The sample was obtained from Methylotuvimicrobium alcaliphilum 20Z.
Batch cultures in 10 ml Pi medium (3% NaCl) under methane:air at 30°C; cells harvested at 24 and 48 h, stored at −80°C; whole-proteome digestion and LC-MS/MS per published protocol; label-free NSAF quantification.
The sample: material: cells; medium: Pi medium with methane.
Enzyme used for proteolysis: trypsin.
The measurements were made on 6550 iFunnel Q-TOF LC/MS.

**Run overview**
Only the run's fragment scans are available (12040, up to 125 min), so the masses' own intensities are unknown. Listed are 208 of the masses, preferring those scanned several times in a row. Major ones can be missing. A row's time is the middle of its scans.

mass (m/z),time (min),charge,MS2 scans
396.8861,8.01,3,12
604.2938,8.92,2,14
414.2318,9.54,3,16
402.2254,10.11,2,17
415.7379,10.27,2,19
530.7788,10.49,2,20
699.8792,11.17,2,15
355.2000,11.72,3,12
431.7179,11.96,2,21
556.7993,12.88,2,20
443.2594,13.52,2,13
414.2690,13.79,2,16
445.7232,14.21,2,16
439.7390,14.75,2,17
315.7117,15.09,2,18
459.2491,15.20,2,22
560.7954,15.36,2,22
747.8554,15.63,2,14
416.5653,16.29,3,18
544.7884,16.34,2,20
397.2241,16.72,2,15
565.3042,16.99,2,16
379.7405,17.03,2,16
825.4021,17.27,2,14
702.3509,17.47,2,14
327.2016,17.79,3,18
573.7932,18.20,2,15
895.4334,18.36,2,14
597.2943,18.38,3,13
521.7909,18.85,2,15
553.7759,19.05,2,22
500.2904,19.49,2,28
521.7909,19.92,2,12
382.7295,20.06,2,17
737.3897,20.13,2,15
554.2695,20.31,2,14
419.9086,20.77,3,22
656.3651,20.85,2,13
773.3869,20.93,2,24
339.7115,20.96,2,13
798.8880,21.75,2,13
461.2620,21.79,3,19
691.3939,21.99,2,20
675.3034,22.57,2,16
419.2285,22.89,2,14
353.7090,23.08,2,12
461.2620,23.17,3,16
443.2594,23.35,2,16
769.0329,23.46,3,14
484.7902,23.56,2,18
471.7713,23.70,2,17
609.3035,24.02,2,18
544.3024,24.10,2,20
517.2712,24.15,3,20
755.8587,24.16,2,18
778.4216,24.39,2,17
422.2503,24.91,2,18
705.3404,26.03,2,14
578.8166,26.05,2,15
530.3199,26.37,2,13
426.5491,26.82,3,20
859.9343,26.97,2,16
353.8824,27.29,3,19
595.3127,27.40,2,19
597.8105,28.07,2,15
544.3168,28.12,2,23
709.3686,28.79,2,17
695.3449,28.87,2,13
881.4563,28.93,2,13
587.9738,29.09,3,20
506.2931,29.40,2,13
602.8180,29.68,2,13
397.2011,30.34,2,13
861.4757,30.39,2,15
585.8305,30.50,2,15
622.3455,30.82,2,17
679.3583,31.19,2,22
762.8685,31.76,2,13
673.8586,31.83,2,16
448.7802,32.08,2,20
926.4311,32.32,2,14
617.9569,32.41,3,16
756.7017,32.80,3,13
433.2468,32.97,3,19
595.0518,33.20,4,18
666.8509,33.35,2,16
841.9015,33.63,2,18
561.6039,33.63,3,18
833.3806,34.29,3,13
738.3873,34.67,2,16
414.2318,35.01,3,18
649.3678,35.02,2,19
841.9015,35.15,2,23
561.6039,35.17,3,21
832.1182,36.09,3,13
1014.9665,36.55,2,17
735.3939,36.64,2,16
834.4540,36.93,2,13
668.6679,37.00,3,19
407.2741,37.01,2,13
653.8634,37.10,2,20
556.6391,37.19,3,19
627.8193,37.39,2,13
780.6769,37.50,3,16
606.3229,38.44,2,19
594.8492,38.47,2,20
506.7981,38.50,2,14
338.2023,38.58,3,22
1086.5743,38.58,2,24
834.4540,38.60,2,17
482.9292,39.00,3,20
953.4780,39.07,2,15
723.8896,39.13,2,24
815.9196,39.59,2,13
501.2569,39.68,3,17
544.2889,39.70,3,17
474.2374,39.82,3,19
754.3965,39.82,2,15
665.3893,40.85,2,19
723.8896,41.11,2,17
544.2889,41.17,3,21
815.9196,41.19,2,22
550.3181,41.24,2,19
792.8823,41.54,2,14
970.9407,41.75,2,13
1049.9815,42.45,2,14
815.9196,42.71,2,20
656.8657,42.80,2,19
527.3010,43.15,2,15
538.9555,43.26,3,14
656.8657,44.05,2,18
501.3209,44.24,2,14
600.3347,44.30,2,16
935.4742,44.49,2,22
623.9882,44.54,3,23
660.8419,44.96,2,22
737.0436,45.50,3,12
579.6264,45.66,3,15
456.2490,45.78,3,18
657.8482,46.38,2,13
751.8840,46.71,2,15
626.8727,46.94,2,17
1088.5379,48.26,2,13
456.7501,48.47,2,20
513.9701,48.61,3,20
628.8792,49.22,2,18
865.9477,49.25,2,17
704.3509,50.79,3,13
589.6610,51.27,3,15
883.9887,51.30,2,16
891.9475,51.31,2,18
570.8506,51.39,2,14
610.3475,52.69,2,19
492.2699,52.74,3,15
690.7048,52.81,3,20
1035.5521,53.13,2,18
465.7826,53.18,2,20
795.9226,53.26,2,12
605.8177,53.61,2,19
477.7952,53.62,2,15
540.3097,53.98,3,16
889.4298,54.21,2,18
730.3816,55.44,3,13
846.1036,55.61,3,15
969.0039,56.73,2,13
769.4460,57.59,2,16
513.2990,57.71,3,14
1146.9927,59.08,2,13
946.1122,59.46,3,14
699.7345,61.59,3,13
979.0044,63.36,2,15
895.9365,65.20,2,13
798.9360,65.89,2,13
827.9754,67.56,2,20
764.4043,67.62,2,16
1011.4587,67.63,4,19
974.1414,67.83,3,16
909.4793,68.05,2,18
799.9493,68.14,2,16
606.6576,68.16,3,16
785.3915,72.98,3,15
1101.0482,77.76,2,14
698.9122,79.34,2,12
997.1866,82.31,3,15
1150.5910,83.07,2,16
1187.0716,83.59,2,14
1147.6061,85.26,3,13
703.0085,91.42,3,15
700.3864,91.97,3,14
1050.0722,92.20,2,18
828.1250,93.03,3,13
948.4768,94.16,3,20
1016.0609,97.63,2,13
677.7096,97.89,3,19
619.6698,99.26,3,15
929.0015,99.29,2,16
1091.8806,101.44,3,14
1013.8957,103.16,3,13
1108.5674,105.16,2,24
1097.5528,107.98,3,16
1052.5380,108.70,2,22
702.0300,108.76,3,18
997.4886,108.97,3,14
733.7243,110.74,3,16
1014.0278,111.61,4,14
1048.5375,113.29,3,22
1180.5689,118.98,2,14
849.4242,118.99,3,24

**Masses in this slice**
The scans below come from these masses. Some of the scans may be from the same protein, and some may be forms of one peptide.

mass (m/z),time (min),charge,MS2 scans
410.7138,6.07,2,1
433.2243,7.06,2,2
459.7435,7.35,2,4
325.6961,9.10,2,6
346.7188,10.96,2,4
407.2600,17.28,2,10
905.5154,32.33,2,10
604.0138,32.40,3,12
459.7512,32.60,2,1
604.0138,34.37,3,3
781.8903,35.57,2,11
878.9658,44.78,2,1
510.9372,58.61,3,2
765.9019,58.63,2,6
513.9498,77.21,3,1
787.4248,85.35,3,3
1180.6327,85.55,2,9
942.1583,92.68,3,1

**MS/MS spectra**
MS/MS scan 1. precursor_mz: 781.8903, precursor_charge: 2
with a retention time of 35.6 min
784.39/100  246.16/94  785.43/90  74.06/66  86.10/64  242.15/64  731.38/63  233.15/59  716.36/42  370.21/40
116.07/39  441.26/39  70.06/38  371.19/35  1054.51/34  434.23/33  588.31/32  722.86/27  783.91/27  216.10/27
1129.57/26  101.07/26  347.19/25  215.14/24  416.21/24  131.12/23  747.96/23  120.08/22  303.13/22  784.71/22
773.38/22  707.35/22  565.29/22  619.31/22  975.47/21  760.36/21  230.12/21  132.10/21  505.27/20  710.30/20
Annotation: Imm-T at 74.06, Imm-L/I at 86.10, Imm-Q at 101.07, Imm-F at 120.08, y1 at 132.10, y2-H2O at 215.14, y2 at 233.15, b2 at 242.15, int. SNT at 303.13, y3 at 347.19, b3 at 370.21, y4-H2O at 416.21, y4 at 434.23, y5 at 505.27, b5 at 588.31, y6 at 619.31, b6 at 716.36, p-NH3++ at 773.38, y9 at 975.47, b10 at 1129.57
Hits:
#1 LQQAFQDLNASNTL (very high)

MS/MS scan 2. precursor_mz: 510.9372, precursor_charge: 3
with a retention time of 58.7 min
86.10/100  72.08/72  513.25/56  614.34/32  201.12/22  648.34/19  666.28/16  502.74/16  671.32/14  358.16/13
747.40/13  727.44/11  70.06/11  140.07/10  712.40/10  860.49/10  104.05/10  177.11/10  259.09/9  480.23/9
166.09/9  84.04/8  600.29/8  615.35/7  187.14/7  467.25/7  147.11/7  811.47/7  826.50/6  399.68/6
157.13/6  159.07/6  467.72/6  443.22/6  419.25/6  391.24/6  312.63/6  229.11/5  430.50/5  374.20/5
Annotation: Imm-P at 70.06, Imm-V at 72.08, Imm-E-H2O at 84.04, Imm-L/I at 86.10, y1 at 147.11, a2 at 201.12, int. EE at 259.09, b3 at 358.16, y6++ at 374.20, y3 at 391.24, b5 at 600.29, y5 at 648.34, b6 at 671.32, y6 at 747.40, y7 at 860.49
Hits:
#1 DLEELALVEQFPK (very high)

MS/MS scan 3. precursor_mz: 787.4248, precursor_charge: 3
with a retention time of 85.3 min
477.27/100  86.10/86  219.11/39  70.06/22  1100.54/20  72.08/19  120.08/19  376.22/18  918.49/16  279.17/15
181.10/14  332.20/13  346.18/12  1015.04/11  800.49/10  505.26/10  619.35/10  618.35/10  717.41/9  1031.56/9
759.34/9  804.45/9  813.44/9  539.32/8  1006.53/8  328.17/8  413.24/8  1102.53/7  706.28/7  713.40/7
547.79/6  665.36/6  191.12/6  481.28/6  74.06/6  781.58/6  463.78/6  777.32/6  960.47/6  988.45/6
Annotation: Imm-P at 70.06, Imm-V at 72.08, y1++ at 74.06, Imm-L/I at 86.10, Imm-F at 120.08, a2 at 191.12, b2 at 219.11, b3 at 332.20, y4 at 376.22, int. PAVNV at 481.28, y5 at 505.26, y6 at 618.35, b7 at 713.40, y7 at 717.41, y8 at 804.45, y9 at 918.49, y20-NH3++ at 1006.53, y20++ at 1015.04, y10 at 1031.56
Hits:
#1 FALPAVNVISTDTINSVLESAAK (very high)

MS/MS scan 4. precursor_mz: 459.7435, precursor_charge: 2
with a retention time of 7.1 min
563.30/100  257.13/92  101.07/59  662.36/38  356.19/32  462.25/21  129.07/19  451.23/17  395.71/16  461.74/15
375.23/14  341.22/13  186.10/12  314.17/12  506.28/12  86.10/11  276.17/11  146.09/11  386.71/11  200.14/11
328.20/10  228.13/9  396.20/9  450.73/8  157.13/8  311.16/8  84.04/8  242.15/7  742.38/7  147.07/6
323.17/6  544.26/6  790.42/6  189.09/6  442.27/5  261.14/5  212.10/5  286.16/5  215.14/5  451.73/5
Annotation: Imm-Q-NH3 at 84.04, a2 at 101.07, b2 at 129.07, int. QV-CO at 200.14, int. QV at 228.13, b3 at 257.13, y2 at 276.17, y6-NH3++ at 323.17, a4 at 328.20, b4 at 356.19, y3 at 375.23, y7-H2O++ at 386.71, y7++ at 395.71, p-H2O++ at 450.73, p-NH3++ at 451.23, y4 at 506.28, b6 at 544.26, y5 at 563.30, y6 at 662.36, y7 at 790.42
Hits:
#1 AGQVGMVTR (very high)

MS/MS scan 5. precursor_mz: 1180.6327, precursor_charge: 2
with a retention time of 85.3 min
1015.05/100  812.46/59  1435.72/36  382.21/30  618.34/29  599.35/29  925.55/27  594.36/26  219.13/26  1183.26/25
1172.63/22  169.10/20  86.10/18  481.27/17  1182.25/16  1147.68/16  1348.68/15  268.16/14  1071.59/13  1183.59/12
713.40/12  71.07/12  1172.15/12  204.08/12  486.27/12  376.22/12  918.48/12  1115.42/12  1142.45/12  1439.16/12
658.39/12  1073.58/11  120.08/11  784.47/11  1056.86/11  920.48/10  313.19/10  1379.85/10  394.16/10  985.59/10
The same neutral mass as scan 3, in a different charge state and at about the same time. Shared peaks include that scan's b7, y4, y6, y9 and y20++.
Annotation: Imm-L/I at 86.10, Imm-F at 120.08, int. PA at 169.10, int. PAV at 268.16, int. VNV at 313.19, y4 at 376.22, int. PAVN at 382.21, int. PAVNV at 481.27, int. PAVNVI at 594.36, b6 at 599.35, y6 at 618.34, b7 at 713.40, a8 at 784.47, b8 at 812.46, y9 at 918.48, b9 at 925.55, y20++ at 1015.05, y21++ at 1071.59, y13 at 1348.68, y14 at 1435.72
Hits:
#1 FALPAVNVISTDTINSVLESAAK (high)

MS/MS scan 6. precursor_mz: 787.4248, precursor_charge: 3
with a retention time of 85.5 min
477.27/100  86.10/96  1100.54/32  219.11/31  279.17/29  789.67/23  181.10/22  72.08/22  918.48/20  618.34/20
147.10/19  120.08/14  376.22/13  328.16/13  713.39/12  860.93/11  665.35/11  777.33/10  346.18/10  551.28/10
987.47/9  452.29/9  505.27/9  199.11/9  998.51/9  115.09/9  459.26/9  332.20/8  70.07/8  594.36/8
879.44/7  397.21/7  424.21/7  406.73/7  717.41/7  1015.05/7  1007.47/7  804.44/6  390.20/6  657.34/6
Same precursor as scan 3 and at about the same time. The peaks in common include that scan's b7, y4, y5, y6, y7, y8, y9 and y20++.
Annotation: Imm-P at 70.07, Imm-V at 72.08, Imm-L/I at 86.10, Imm-F at 120.08, b2 at 219.11, b3 at 332.20, y4 at 376.22, y5 at 505.27, int. PAVNVI at 594.36, y6 at 618.34, b7 at 713.39, y7 at 717.41, y8 at 804.44, y9 at 918.48, y20++ at 1015.05
Hits:
#1 FALPAVNVISTDTINSVLESAAK (high)

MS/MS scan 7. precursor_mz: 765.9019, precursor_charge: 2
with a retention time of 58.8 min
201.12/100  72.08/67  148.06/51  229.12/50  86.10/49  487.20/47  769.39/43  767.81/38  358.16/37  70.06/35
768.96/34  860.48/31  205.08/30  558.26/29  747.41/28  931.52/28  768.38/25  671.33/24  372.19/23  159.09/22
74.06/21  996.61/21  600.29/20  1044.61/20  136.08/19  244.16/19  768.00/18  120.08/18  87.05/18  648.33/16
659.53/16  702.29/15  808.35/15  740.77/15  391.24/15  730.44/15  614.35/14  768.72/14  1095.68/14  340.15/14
The same neutral mass as scan 2, at another charge and at about the same time. The peaks in common include that scan's b3, b5, b6, y3, y5, y6 and y7.
Annotation: Imm-P at 70.06, Imm-V at 72.08, Imm-L/I at 86.10, Imm-F at 120.08, a2 at 201.12, b2 at 229.12, y2 at 244.16, b3-H2O at 340.15, b3 at 358.16, y3 at 391.24, b4 at 487.20, b5 at 600.29, y5 at 648.33, b6 at 671.33, y6 at 747.41, y7 at 860.48, y8 at 931.52, y9 at 1044.61
Hits:
#1 DLEELALVEQFPK (very high)

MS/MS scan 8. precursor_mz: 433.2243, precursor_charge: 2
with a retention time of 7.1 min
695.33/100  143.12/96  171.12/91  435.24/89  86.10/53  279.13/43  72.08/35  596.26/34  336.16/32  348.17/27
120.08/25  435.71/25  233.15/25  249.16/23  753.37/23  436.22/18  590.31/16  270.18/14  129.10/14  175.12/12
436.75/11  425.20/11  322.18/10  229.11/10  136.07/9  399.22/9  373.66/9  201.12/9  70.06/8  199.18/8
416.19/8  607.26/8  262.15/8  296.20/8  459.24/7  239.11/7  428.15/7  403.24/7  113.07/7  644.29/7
Annotation: Imm-V at 72.08, Imm-Y at 136.07, a2 at 143.12, y1 at 175.12, b3 at 270.18, y5++ at 348.17, b4 at 399.22, y4 at 596.26, y5 at 695.33
Hits:
#1 AVVEEYR (high)

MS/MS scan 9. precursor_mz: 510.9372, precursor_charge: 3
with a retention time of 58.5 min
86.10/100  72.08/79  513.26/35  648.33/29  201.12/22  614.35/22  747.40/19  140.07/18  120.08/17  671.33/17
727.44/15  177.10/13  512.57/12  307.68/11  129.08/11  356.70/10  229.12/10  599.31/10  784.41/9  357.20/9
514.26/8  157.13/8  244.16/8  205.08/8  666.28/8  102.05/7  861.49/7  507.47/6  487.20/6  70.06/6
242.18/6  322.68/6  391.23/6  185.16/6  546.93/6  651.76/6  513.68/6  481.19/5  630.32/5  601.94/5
Same precursor as scan 2 and at about the same time. Recurring here: that scan's b6, y3, y5 and y6.
Annotation: Imm-P at 70.06, Imm-V at 72.08, Imm-L/I at 86.10, Imm-E at 102.05, Imm-F at 120.08, a2 at 201.12, b2 at 229.12, y2 at 244.16, y3 at 391.23, b4 at 487.20, y5-H2O at 630.32, y5 at 648.33, b6 at 671.33, y6 at 747.40, b7 at 784.41
Hits:
#1 DLEELALVEQFPK (very high)

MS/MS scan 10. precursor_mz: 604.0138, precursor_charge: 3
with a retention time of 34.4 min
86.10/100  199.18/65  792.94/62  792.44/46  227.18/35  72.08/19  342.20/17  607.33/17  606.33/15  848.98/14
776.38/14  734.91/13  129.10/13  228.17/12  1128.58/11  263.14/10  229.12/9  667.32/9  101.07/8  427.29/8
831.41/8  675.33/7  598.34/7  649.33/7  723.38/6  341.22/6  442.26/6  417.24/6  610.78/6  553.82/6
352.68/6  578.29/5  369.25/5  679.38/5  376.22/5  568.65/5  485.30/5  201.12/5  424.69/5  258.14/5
Annotation: Imm-V at 72.08, Imm-L/I at 86.10, Imm-Q at 101.07, y1-H2O at 129.10, a2 at 199.18, int. VT at 201.12, b2 at 227.18, int. LD at 229.12, y2-NH3 at 258.14, b3 at 342.20, p-NH3+++ at 598.34, y6 at 675.33, y14++ at 734.91, y7 at 776.38, y15++ at 792.44, y15++ iso1 at 792.94, y16++ at 848.98, y11 at 1128.58
Hits:
#1 ILDIVKPGVVTGEDVQK (high)

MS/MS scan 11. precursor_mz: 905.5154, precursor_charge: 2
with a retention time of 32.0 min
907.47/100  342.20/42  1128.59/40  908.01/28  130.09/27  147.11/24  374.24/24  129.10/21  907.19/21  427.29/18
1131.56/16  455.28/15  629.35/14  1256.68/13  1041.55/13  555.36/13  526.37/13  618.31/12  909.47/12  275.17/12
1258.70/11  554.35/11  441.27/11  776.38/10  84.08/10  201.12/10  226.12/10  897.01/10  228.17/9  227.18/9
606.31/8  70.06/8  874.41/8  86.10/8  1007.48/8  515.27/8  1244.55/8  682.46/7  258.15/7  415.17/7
Same neutral mass as scan 10, in a different charge state, but 2 min earlier. Recurring here: that scan's b2, b3, y7 and y11.
Annotation: Imm-P at 70.06, Imm-K-NH3 at 84.08, Imm-L/I at 86.10, y1-H2O at 129.10, y1 at 147.11, b2 at 227.18, y2-NH3 at 258.15, y2 at 275.17, b3 at 342.20, y3 at 374.24, int. LDIV at 441.27, b4 at 455.28, b5 at 554.35, y5 at 618.31, y7 at 776.38, p-NH3++ at 897.01, y11 at 1128.59, y12 at 1256.68
Hits:
#1 ILDIVKPGVVTGEDVQK (very high)

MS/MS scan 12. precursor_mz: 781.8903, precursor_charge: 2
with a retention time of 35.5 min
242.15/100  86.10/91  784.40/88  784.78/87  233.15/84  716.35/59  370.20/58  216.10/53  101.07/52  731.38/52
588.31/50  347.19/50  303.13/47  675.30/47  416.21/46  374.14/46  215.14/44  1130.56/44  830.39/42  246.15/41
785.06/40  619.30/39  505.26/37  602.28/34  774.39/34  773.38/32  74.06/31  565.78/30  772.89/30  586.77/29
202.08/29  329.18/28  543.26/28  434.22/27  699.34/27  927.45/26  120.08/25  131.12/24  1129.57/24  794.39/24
Same precursor as scan 1 and at about the same time. Recurring here: that scan's b3, b5, b10, y2, y3, y4, y5 and y6.
Annotation: Imm-L/I at 86.10, Imm-Q at 101.07, Imm-F at 120.08, int. SN at 202.08, y2-H2O at 215.14, int. NT at 216.10, y2 at 233.15, b2 at 242.15, y3-H2O at 329.18, y3 at 347.19, b3 at 370.20, y4-H2O at 416.21, y4 at 434.22, y5 at 505.26, b5 at 588.31, y6-NH3 at 602.28, y6 at 619.30, b6-NH3 at 699.34, p-H2O++ at 772.89, p-NH3++ at 773.38, y8-NH3 at 830.39, b8-NH3 at 927.45, b10 at 1129.57
Hits:
#1 LQQAFQDLNASNTL (very high)

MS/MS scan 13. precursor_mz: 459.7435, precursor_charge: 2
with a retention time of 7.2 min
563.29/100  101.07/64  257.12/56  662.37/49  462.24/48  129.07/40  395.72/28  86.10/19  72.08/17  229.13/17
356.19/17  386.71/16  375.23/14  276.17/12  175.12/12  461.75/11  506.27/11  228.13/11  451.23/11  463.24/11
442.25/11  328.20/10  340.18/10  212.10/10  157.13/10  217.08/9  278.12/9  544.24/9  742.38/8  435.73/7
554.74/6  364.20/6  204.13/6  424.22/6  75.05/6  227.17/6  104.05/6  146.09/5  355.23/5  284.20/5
Same precursor as scan 4 and at about the same time. Recurring here: scan 4's b3, b4, y2, y3, y4, y5, y6 and y7++.
Annotation: Imm-V at 72.08, a2 at 101.07, Imm-M at 104.05, y1 at 175.12, int. QV at 228.13, b3 at 257.12, y2 at 276.17, a4 at 328.20, b4 at 356.19, y3 at 375.23, y7-H2O++ at 386.71, y7++ at 395.72, y8++ at 424.22, p-NH3++ at 451.23, y4 at 506.27, y5 at 563.29, y6 at 662.37
Hits:
#1 AGQVGMVTR (very high)

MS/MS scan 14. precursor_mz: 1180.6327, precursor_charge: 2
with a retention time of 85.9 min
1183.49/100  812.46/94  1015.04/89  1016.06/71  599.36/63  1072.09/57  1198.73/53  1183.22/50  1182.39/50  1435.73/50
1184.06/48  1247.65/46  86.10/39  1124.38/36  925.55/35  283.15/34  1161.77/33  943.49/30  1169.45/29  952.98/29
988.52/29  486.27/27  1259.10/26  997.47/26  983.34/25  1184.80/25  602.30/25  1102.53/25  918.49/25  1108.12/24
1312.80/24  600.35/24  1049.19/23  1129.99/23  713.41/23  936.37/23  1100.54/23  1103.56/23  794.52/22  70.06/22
Same precursor as scan 5. Recurring here: scan 5's b6, b7, b8, b9, y9, y14 and y20++.
Annotation: Imm-P at 70.06, Imm-L/I at 86.10, b6 at 599.36, b7 at 713.41, b8 at 812.46, y9 at 918.49, b9 at 925.55, y20++ at 1015.04, y12 at 1247.65, y14 at 1435.73
Hits:
#1 FALPAVNVISTDTINSVLESAAK (high)

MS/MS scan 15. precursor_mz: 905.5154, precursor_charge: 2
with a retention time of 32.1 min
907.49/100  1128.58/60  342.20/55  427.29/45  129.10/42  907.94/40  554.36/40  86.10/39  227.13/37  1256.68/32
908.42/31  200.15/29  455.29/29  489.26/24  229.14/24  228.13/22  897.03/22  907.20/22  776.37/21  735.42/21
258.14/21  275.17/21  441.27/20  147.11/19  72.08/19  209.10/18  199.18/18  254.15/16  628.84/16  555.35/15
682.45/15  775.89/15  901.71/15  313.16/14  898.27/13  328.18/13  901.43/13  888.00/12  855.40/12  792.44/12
Same precursor as scan 11 and at about the same time. Shared peaks include scan 11's b3, b4, b5, y1, y2, y7, y11 and y12.
Annotation: Imm-V at 72.08, Imm-L/I at 86.10, y1-H2O at 129.10, y1 at 147.11, a2 at 199.18, int. PGV at 254.15, y2-NH3 at 258.14, y2 at 275.17, b3 at 342.20, a4 at 427.29, int. LDIV at 441.27, b4 at 455.29, y4 at 489.26, b5 at 554.36, y12++ at 628.84, b6 at 682.45, y7 at 776.37, y15++ at 792.44, y11 at 1128.58, y12 at 1256.68
Hits:
#1 ILDIVKPGVVTGEDVQK (very high)

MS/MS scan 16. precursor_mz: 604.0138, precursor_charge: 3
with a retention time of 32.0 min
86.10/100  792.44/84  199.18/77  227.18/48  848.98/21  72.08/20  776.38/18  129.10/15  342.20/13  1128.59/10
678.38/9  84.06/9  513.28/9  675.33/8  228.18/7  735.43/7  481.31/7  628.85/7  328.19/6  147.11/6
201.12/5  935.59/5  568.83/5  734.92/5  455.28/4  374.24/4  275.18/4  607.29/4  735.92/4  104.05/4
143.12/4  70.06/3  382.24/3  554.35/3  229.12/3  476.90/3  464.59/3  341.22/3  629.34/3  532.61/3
The same precursor as scan 10, but 2 min earlier. Recurring here: that scan's b2, b3, y6, y7, y11, y14++, y15++ and y16++.
Annotation: Imm-P at 70.06, Imm-V at 72.08, Imm-L/I at 86.10, y1-H2O at 129.10, y1 at 147.11, a2 at 199.18, int. VT at 201.12, b2 at 227.18, int. LD at 229.12, y2 at 275.18, int. DIV at 328.19, b3 at 342.20, y3 at 374.24, int. VKPG at 382.24, b4 at 455.28, b5 at 554.35, y12++ at 628.85, y6 at 675.33, y13++ at 678.38, y14++ at 734.92, y14++ iso1 at 735.43, y7 at 776.38, y15++ at 792.44, y16++ at 848.98, b9 at 935.59, y11 at 1128.59
Hits:
#1 ILDIVKPGVVTGEDVQK (very high)

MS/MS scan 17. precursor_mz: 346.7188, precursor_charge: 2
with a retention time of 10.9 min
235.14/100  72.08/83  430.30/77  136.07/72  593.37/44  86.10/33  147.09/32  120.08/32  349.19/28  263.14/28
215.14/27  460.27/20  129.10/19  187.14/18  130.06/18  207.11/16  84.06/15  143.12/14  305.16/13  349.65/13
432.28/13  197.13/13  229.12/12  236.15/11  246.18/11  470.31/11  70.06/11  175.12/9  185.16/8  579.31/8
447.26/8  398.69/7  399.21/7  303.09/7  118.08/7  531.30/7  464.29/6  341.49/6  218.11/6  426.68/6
Annotation: no assignments
Hits: unidentified

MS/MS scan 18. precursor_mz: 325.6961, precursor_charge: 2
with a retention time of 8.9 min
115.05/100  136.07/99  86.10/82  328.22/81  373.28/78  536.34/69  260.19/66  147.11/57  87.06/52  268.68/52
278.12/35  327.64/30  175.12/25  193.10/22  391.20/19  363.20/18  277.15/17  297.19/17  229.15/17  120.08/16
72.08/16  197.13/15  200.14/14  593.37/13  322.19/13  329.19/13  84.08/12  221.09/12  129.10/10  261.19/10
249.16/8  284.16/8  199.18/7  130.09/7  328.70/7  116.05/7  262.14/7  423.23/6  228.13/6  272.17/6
Annotation: no assignments
Hits: no confident match

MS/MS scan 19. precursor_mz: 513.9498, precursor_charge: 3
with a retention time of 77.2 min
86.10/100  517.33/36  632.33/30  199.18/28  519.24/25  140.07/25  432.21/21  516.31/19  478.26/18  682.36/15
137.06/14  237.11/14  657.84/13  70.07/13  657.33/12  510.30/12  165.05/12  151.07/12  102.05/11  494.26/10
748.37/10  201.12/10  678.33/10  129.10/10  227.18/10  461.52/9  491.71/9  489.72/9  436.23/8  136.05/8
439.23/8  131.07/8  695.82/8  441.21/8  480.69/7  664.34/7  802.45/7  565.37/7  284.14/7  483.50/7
Annotation: Imm-P at 70.07, Imm-L/I at 86.10, Imm-E at 102.05, y1-H2O at 129.10, a2 at 199.18, b2 at 227.18, b4 at 510.30, y5 at 519.24, y6 at 632.33, y12++ at 657.33, y12++ iso1 at 657.84
Hits:
#1 LLPWIDGLLDAGEK (high)

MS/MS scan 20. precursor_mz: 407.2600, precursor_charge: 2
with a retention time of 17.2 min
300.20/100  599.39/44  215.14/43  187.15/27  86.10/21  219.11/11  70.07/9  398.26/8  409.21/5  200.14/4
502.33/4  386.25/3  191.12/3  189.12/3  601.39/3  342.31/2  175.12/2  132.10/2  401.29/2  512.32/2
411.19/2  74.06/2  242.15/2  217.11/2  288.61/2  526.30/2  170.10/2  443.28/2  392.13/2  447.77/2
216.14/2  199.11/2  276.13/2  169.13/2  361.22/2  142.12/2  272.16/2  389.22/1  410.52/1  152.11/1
Annotation: Imm-P at 70.07, Imm-T at 74.06, Imm-L/I at 86.10, y1 at 175.12, a2 at 187.15, int. TP at 199.11, b2 at 215.14, y5++ at 300.20, p-H2O++ at 398.26, y3 at 401.29, y4 at 502.33, y5 at 599.39
Hits:
#1 LTPTILR (moderate)

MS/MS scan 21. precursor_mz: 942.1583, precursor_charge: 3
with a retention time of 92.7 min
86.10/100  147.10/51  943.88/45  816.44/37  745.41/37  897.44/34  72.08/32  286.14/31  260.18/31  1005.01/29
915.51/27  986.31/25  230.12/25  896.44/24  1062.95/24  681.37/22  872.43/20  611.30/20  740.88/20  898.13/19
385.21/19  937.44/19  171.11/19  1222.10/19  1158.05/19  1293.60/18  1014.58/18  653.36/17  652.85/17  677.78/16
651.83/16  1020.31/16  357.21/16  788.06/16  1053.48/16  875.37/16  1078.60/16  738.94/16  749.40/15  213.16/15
Annotation: Imm-V at 72.08, Imm-L/I at 86.10, y12++ at 653.36, y7 at 745.41, y8 at 816.44, b17-NH3++ at 897.44, b19++ at 1005.01, y10 at 1014.58
Hits:
#1 TITDASIAYLEAGNVKYTPAAGLSELR (low)
#2 APMAWQPVAANTELESLVVAEVEAGIK at M+1 (very low)

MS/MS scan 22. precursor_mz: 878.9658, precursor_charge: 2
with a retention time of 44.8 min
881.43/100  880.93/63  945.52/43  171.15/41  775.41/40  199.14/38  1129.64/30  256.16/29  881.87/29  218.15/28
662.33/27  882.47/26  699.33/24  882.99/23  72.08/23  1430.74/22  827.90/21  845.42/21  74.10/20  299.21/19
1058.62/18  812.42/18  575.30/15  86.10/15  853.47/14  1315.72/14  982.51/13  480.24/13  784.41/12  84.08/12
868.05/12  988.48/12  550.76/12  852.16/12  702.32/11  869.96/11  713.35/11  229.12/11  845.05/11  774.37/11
Annotation: Imm-V at 72.08, Imm-K-NH3 at 84.08, Imm-L/I at 86.10, a2 at 171.15, b2 at 199.14, y2 at 218.15, int. ID at 229.12, b3 at 256.16, y5 at 575.30, y6 at 662.33, b8 at 699.33, y7 at 775.41, a9 at 784.41, b9 at 812.42, p-H2O++ at 869.96, y9 at 945.52, b11 at 982.51, y10 at 1058.62, y11 at 1129.64, y13 at 1315.72, y14 at 1430.74
Hits:
#1 VVGADGEALGIISIDEAK (very high)

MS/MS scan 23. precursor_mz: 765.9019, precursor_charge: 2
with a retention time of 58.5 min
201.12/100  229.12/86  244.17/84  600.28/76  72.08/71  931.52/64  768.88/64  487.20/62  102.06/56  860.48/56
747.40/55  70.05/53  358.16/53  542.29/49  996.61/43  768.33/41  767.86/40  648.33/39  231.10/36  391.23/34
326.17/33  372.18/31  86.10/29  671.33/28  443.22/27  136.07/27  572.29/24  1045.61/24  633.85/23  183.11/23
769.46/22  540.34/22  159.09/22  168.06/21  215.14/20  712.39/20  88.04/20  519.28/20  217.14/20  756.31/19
Same precursor as scan 7 and at about the same time. The peaks in common include scan 7's b5, b6, y2, y3, y5, y6, y7 and y8.
Annotation: Imm-V at 72.08, Imm-L/I at 86.10, a1 at 88.04, Imm-E at 102.06, a2 at 201.12, b2 at 229.12, y2 at 244.17, b3 at 358.16, y3 at 391.23, b4 at 487.20, y4 at 519.28, a5 at 572.29, b5 at 600.28, y5 at 648.33, b6 at 671.33, y6 at 747.40, y7 at 860.48, y8 at 931.52
Hits:
#1 DLEELALVEQFPK (very high)

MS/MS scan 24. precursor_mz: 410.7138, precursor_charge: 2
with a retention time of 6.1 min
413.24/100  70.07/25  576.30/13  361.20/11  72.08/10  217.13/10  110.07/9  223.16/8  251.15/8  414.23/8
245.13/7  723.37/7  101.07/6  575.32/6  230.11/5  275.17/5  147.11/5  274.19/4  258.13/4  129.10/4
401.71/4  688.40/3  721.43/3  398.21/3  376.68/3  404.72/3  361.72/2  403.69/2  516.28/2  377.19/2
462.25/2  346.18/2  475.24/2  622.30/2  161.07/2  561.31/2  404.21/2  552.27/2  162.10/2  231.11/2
Annotation: Imm-P at 70.07, Imm-Q at 101.07, y1-H2O at 129.10, y1 at 147.11, a2 at 217.13, b2 at 245.13, y2 at 275.17, p-H2O++ at 401.71, y3 at 404.21, y4 at 475.24, y5 at 576.30, y6 at 723.37
Hits:
#1 PFTAEQK (very high)

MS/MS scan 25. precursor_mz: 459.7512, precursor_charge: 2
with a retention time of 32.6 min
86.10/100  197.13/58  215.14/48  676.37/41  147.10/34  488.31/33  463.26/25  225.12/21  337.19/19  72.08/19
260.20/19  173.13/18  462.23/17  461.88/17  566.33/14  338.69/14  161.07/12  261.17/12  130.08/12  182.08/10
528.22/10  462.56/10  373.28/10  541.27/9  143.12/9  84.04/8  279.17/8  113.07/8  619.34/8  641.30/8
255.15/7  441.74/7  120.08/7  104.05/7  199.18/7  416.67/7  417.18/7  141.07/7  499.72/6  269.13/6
Annotation: Imm-E-H2O at 84.04, Imm-L/I at 86.10, Imm-M at 104.05, y1-NH3 at 130.08, a2 at 215.14, b2-H2O at 225.12, y2 at 260.20, y6++ at 338.69, y3 at 373.28, y4 at 488.31, b5-H2O at 528.22, y5 at 619.34, b6-H2O at 641.30, y6 at 676.37
Hits:
#1 ELGMDLLK (very high)

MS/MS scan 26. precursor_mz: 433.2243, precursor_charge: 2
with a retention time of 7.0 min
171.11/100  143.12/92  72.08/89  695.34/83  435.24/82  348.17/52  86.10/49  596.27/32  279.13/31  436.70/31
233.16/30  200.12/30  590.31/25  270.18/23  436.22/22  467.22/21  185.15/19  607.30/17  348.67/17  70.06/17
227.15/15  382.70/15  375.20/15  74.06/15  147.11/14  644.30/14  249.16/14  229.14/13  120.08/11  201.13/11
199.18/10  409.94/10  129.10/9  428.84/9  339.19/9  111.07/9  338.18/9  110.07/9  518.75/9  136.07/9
The same precursor as scan 8 and at about the same time. Recurring here: scan 8's b3, y4, y5 and y5++.
Annotation: Imm-V at 72.08, Imm-Y at 136.07, a2 at 143.12, b2 at 171.11, b3 at 270.18, y2 at 338.18, y5++ at 348.17, y3 at 467.22, y4 at 596.27, y5 at 695.34
Hits:
#1 AVVEEYR (high)

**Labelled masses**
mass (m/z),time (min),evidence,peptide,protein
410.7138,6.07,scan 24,PFTAEQK,rpsO
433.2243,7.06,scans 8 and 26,AVVEEYR,rpsO
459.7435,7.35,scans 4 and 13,AGQVGMVTR,fbaA
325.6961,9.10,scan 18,unlabelled,-
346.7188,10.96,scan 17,unlabelled,-
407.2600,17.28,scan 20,LTPTILR (uncertain),"fbaA, if the peptide is right"
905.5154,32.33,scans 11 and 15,ILDIVKPGVVTGEDVQK,fbaA
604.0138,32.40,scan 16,ILDIVKPGVVTGEDVQK,fbaA
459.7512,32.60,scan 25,ELGMDLLK,infC
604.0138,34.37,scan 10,ILDIVKPGVVTGEDVQK,fbaA
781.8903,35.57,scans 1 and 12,LQQAFQDLNASNTL,fbaA
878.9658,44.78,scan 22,VVGADGEALGIISIDEAK,infC
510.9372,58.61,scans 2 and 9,DLEELALVEQFPK,infC
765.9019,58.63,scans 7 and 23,DLEELALVEQFPK,infC
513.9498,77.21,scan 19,LLPWIDGLLDAGEK,fbaA
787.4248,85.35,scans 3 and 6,FALPAVNVISTDTINSVLESAAK,fbaA
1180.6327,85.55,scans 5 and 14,FALPAVNVISTDTINSVLESAAK,fbaA
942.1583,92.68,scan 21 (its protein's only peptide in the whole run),TITDASIAYLEAGNVKYTPAAGLSELR (uncertain),"Aminotransferase (G4T0D5), if the peptide is right (rests on one peptide)"

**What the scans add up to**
- Scans 1, 3, 4, 5, 6, 10, 11, 12, 13, 14, 15, 16 and 19: 5 peptides of Fructose-bisphosphate aldolase (fbaA, G4T0J9). These scans cover residues 5-21, 31-53, 116-129 and 337-359 of its 359 residues. Scan 20 may belong here too.
- Scans 2, 7, 9, 22, 23 and 25: 3 peptides of Translation initiation factor IF-3 (infC, G4T398). These scans cover residues 14-31, 127-134 and 139-151 of its 167 residues.
- Scans 8, 24 and 26: 2 peptides of Small ribosomal subunit protein uS15 (rpsO, G4T3D8). These scans cover residues 2-8 and 10-16 of its 89 residues.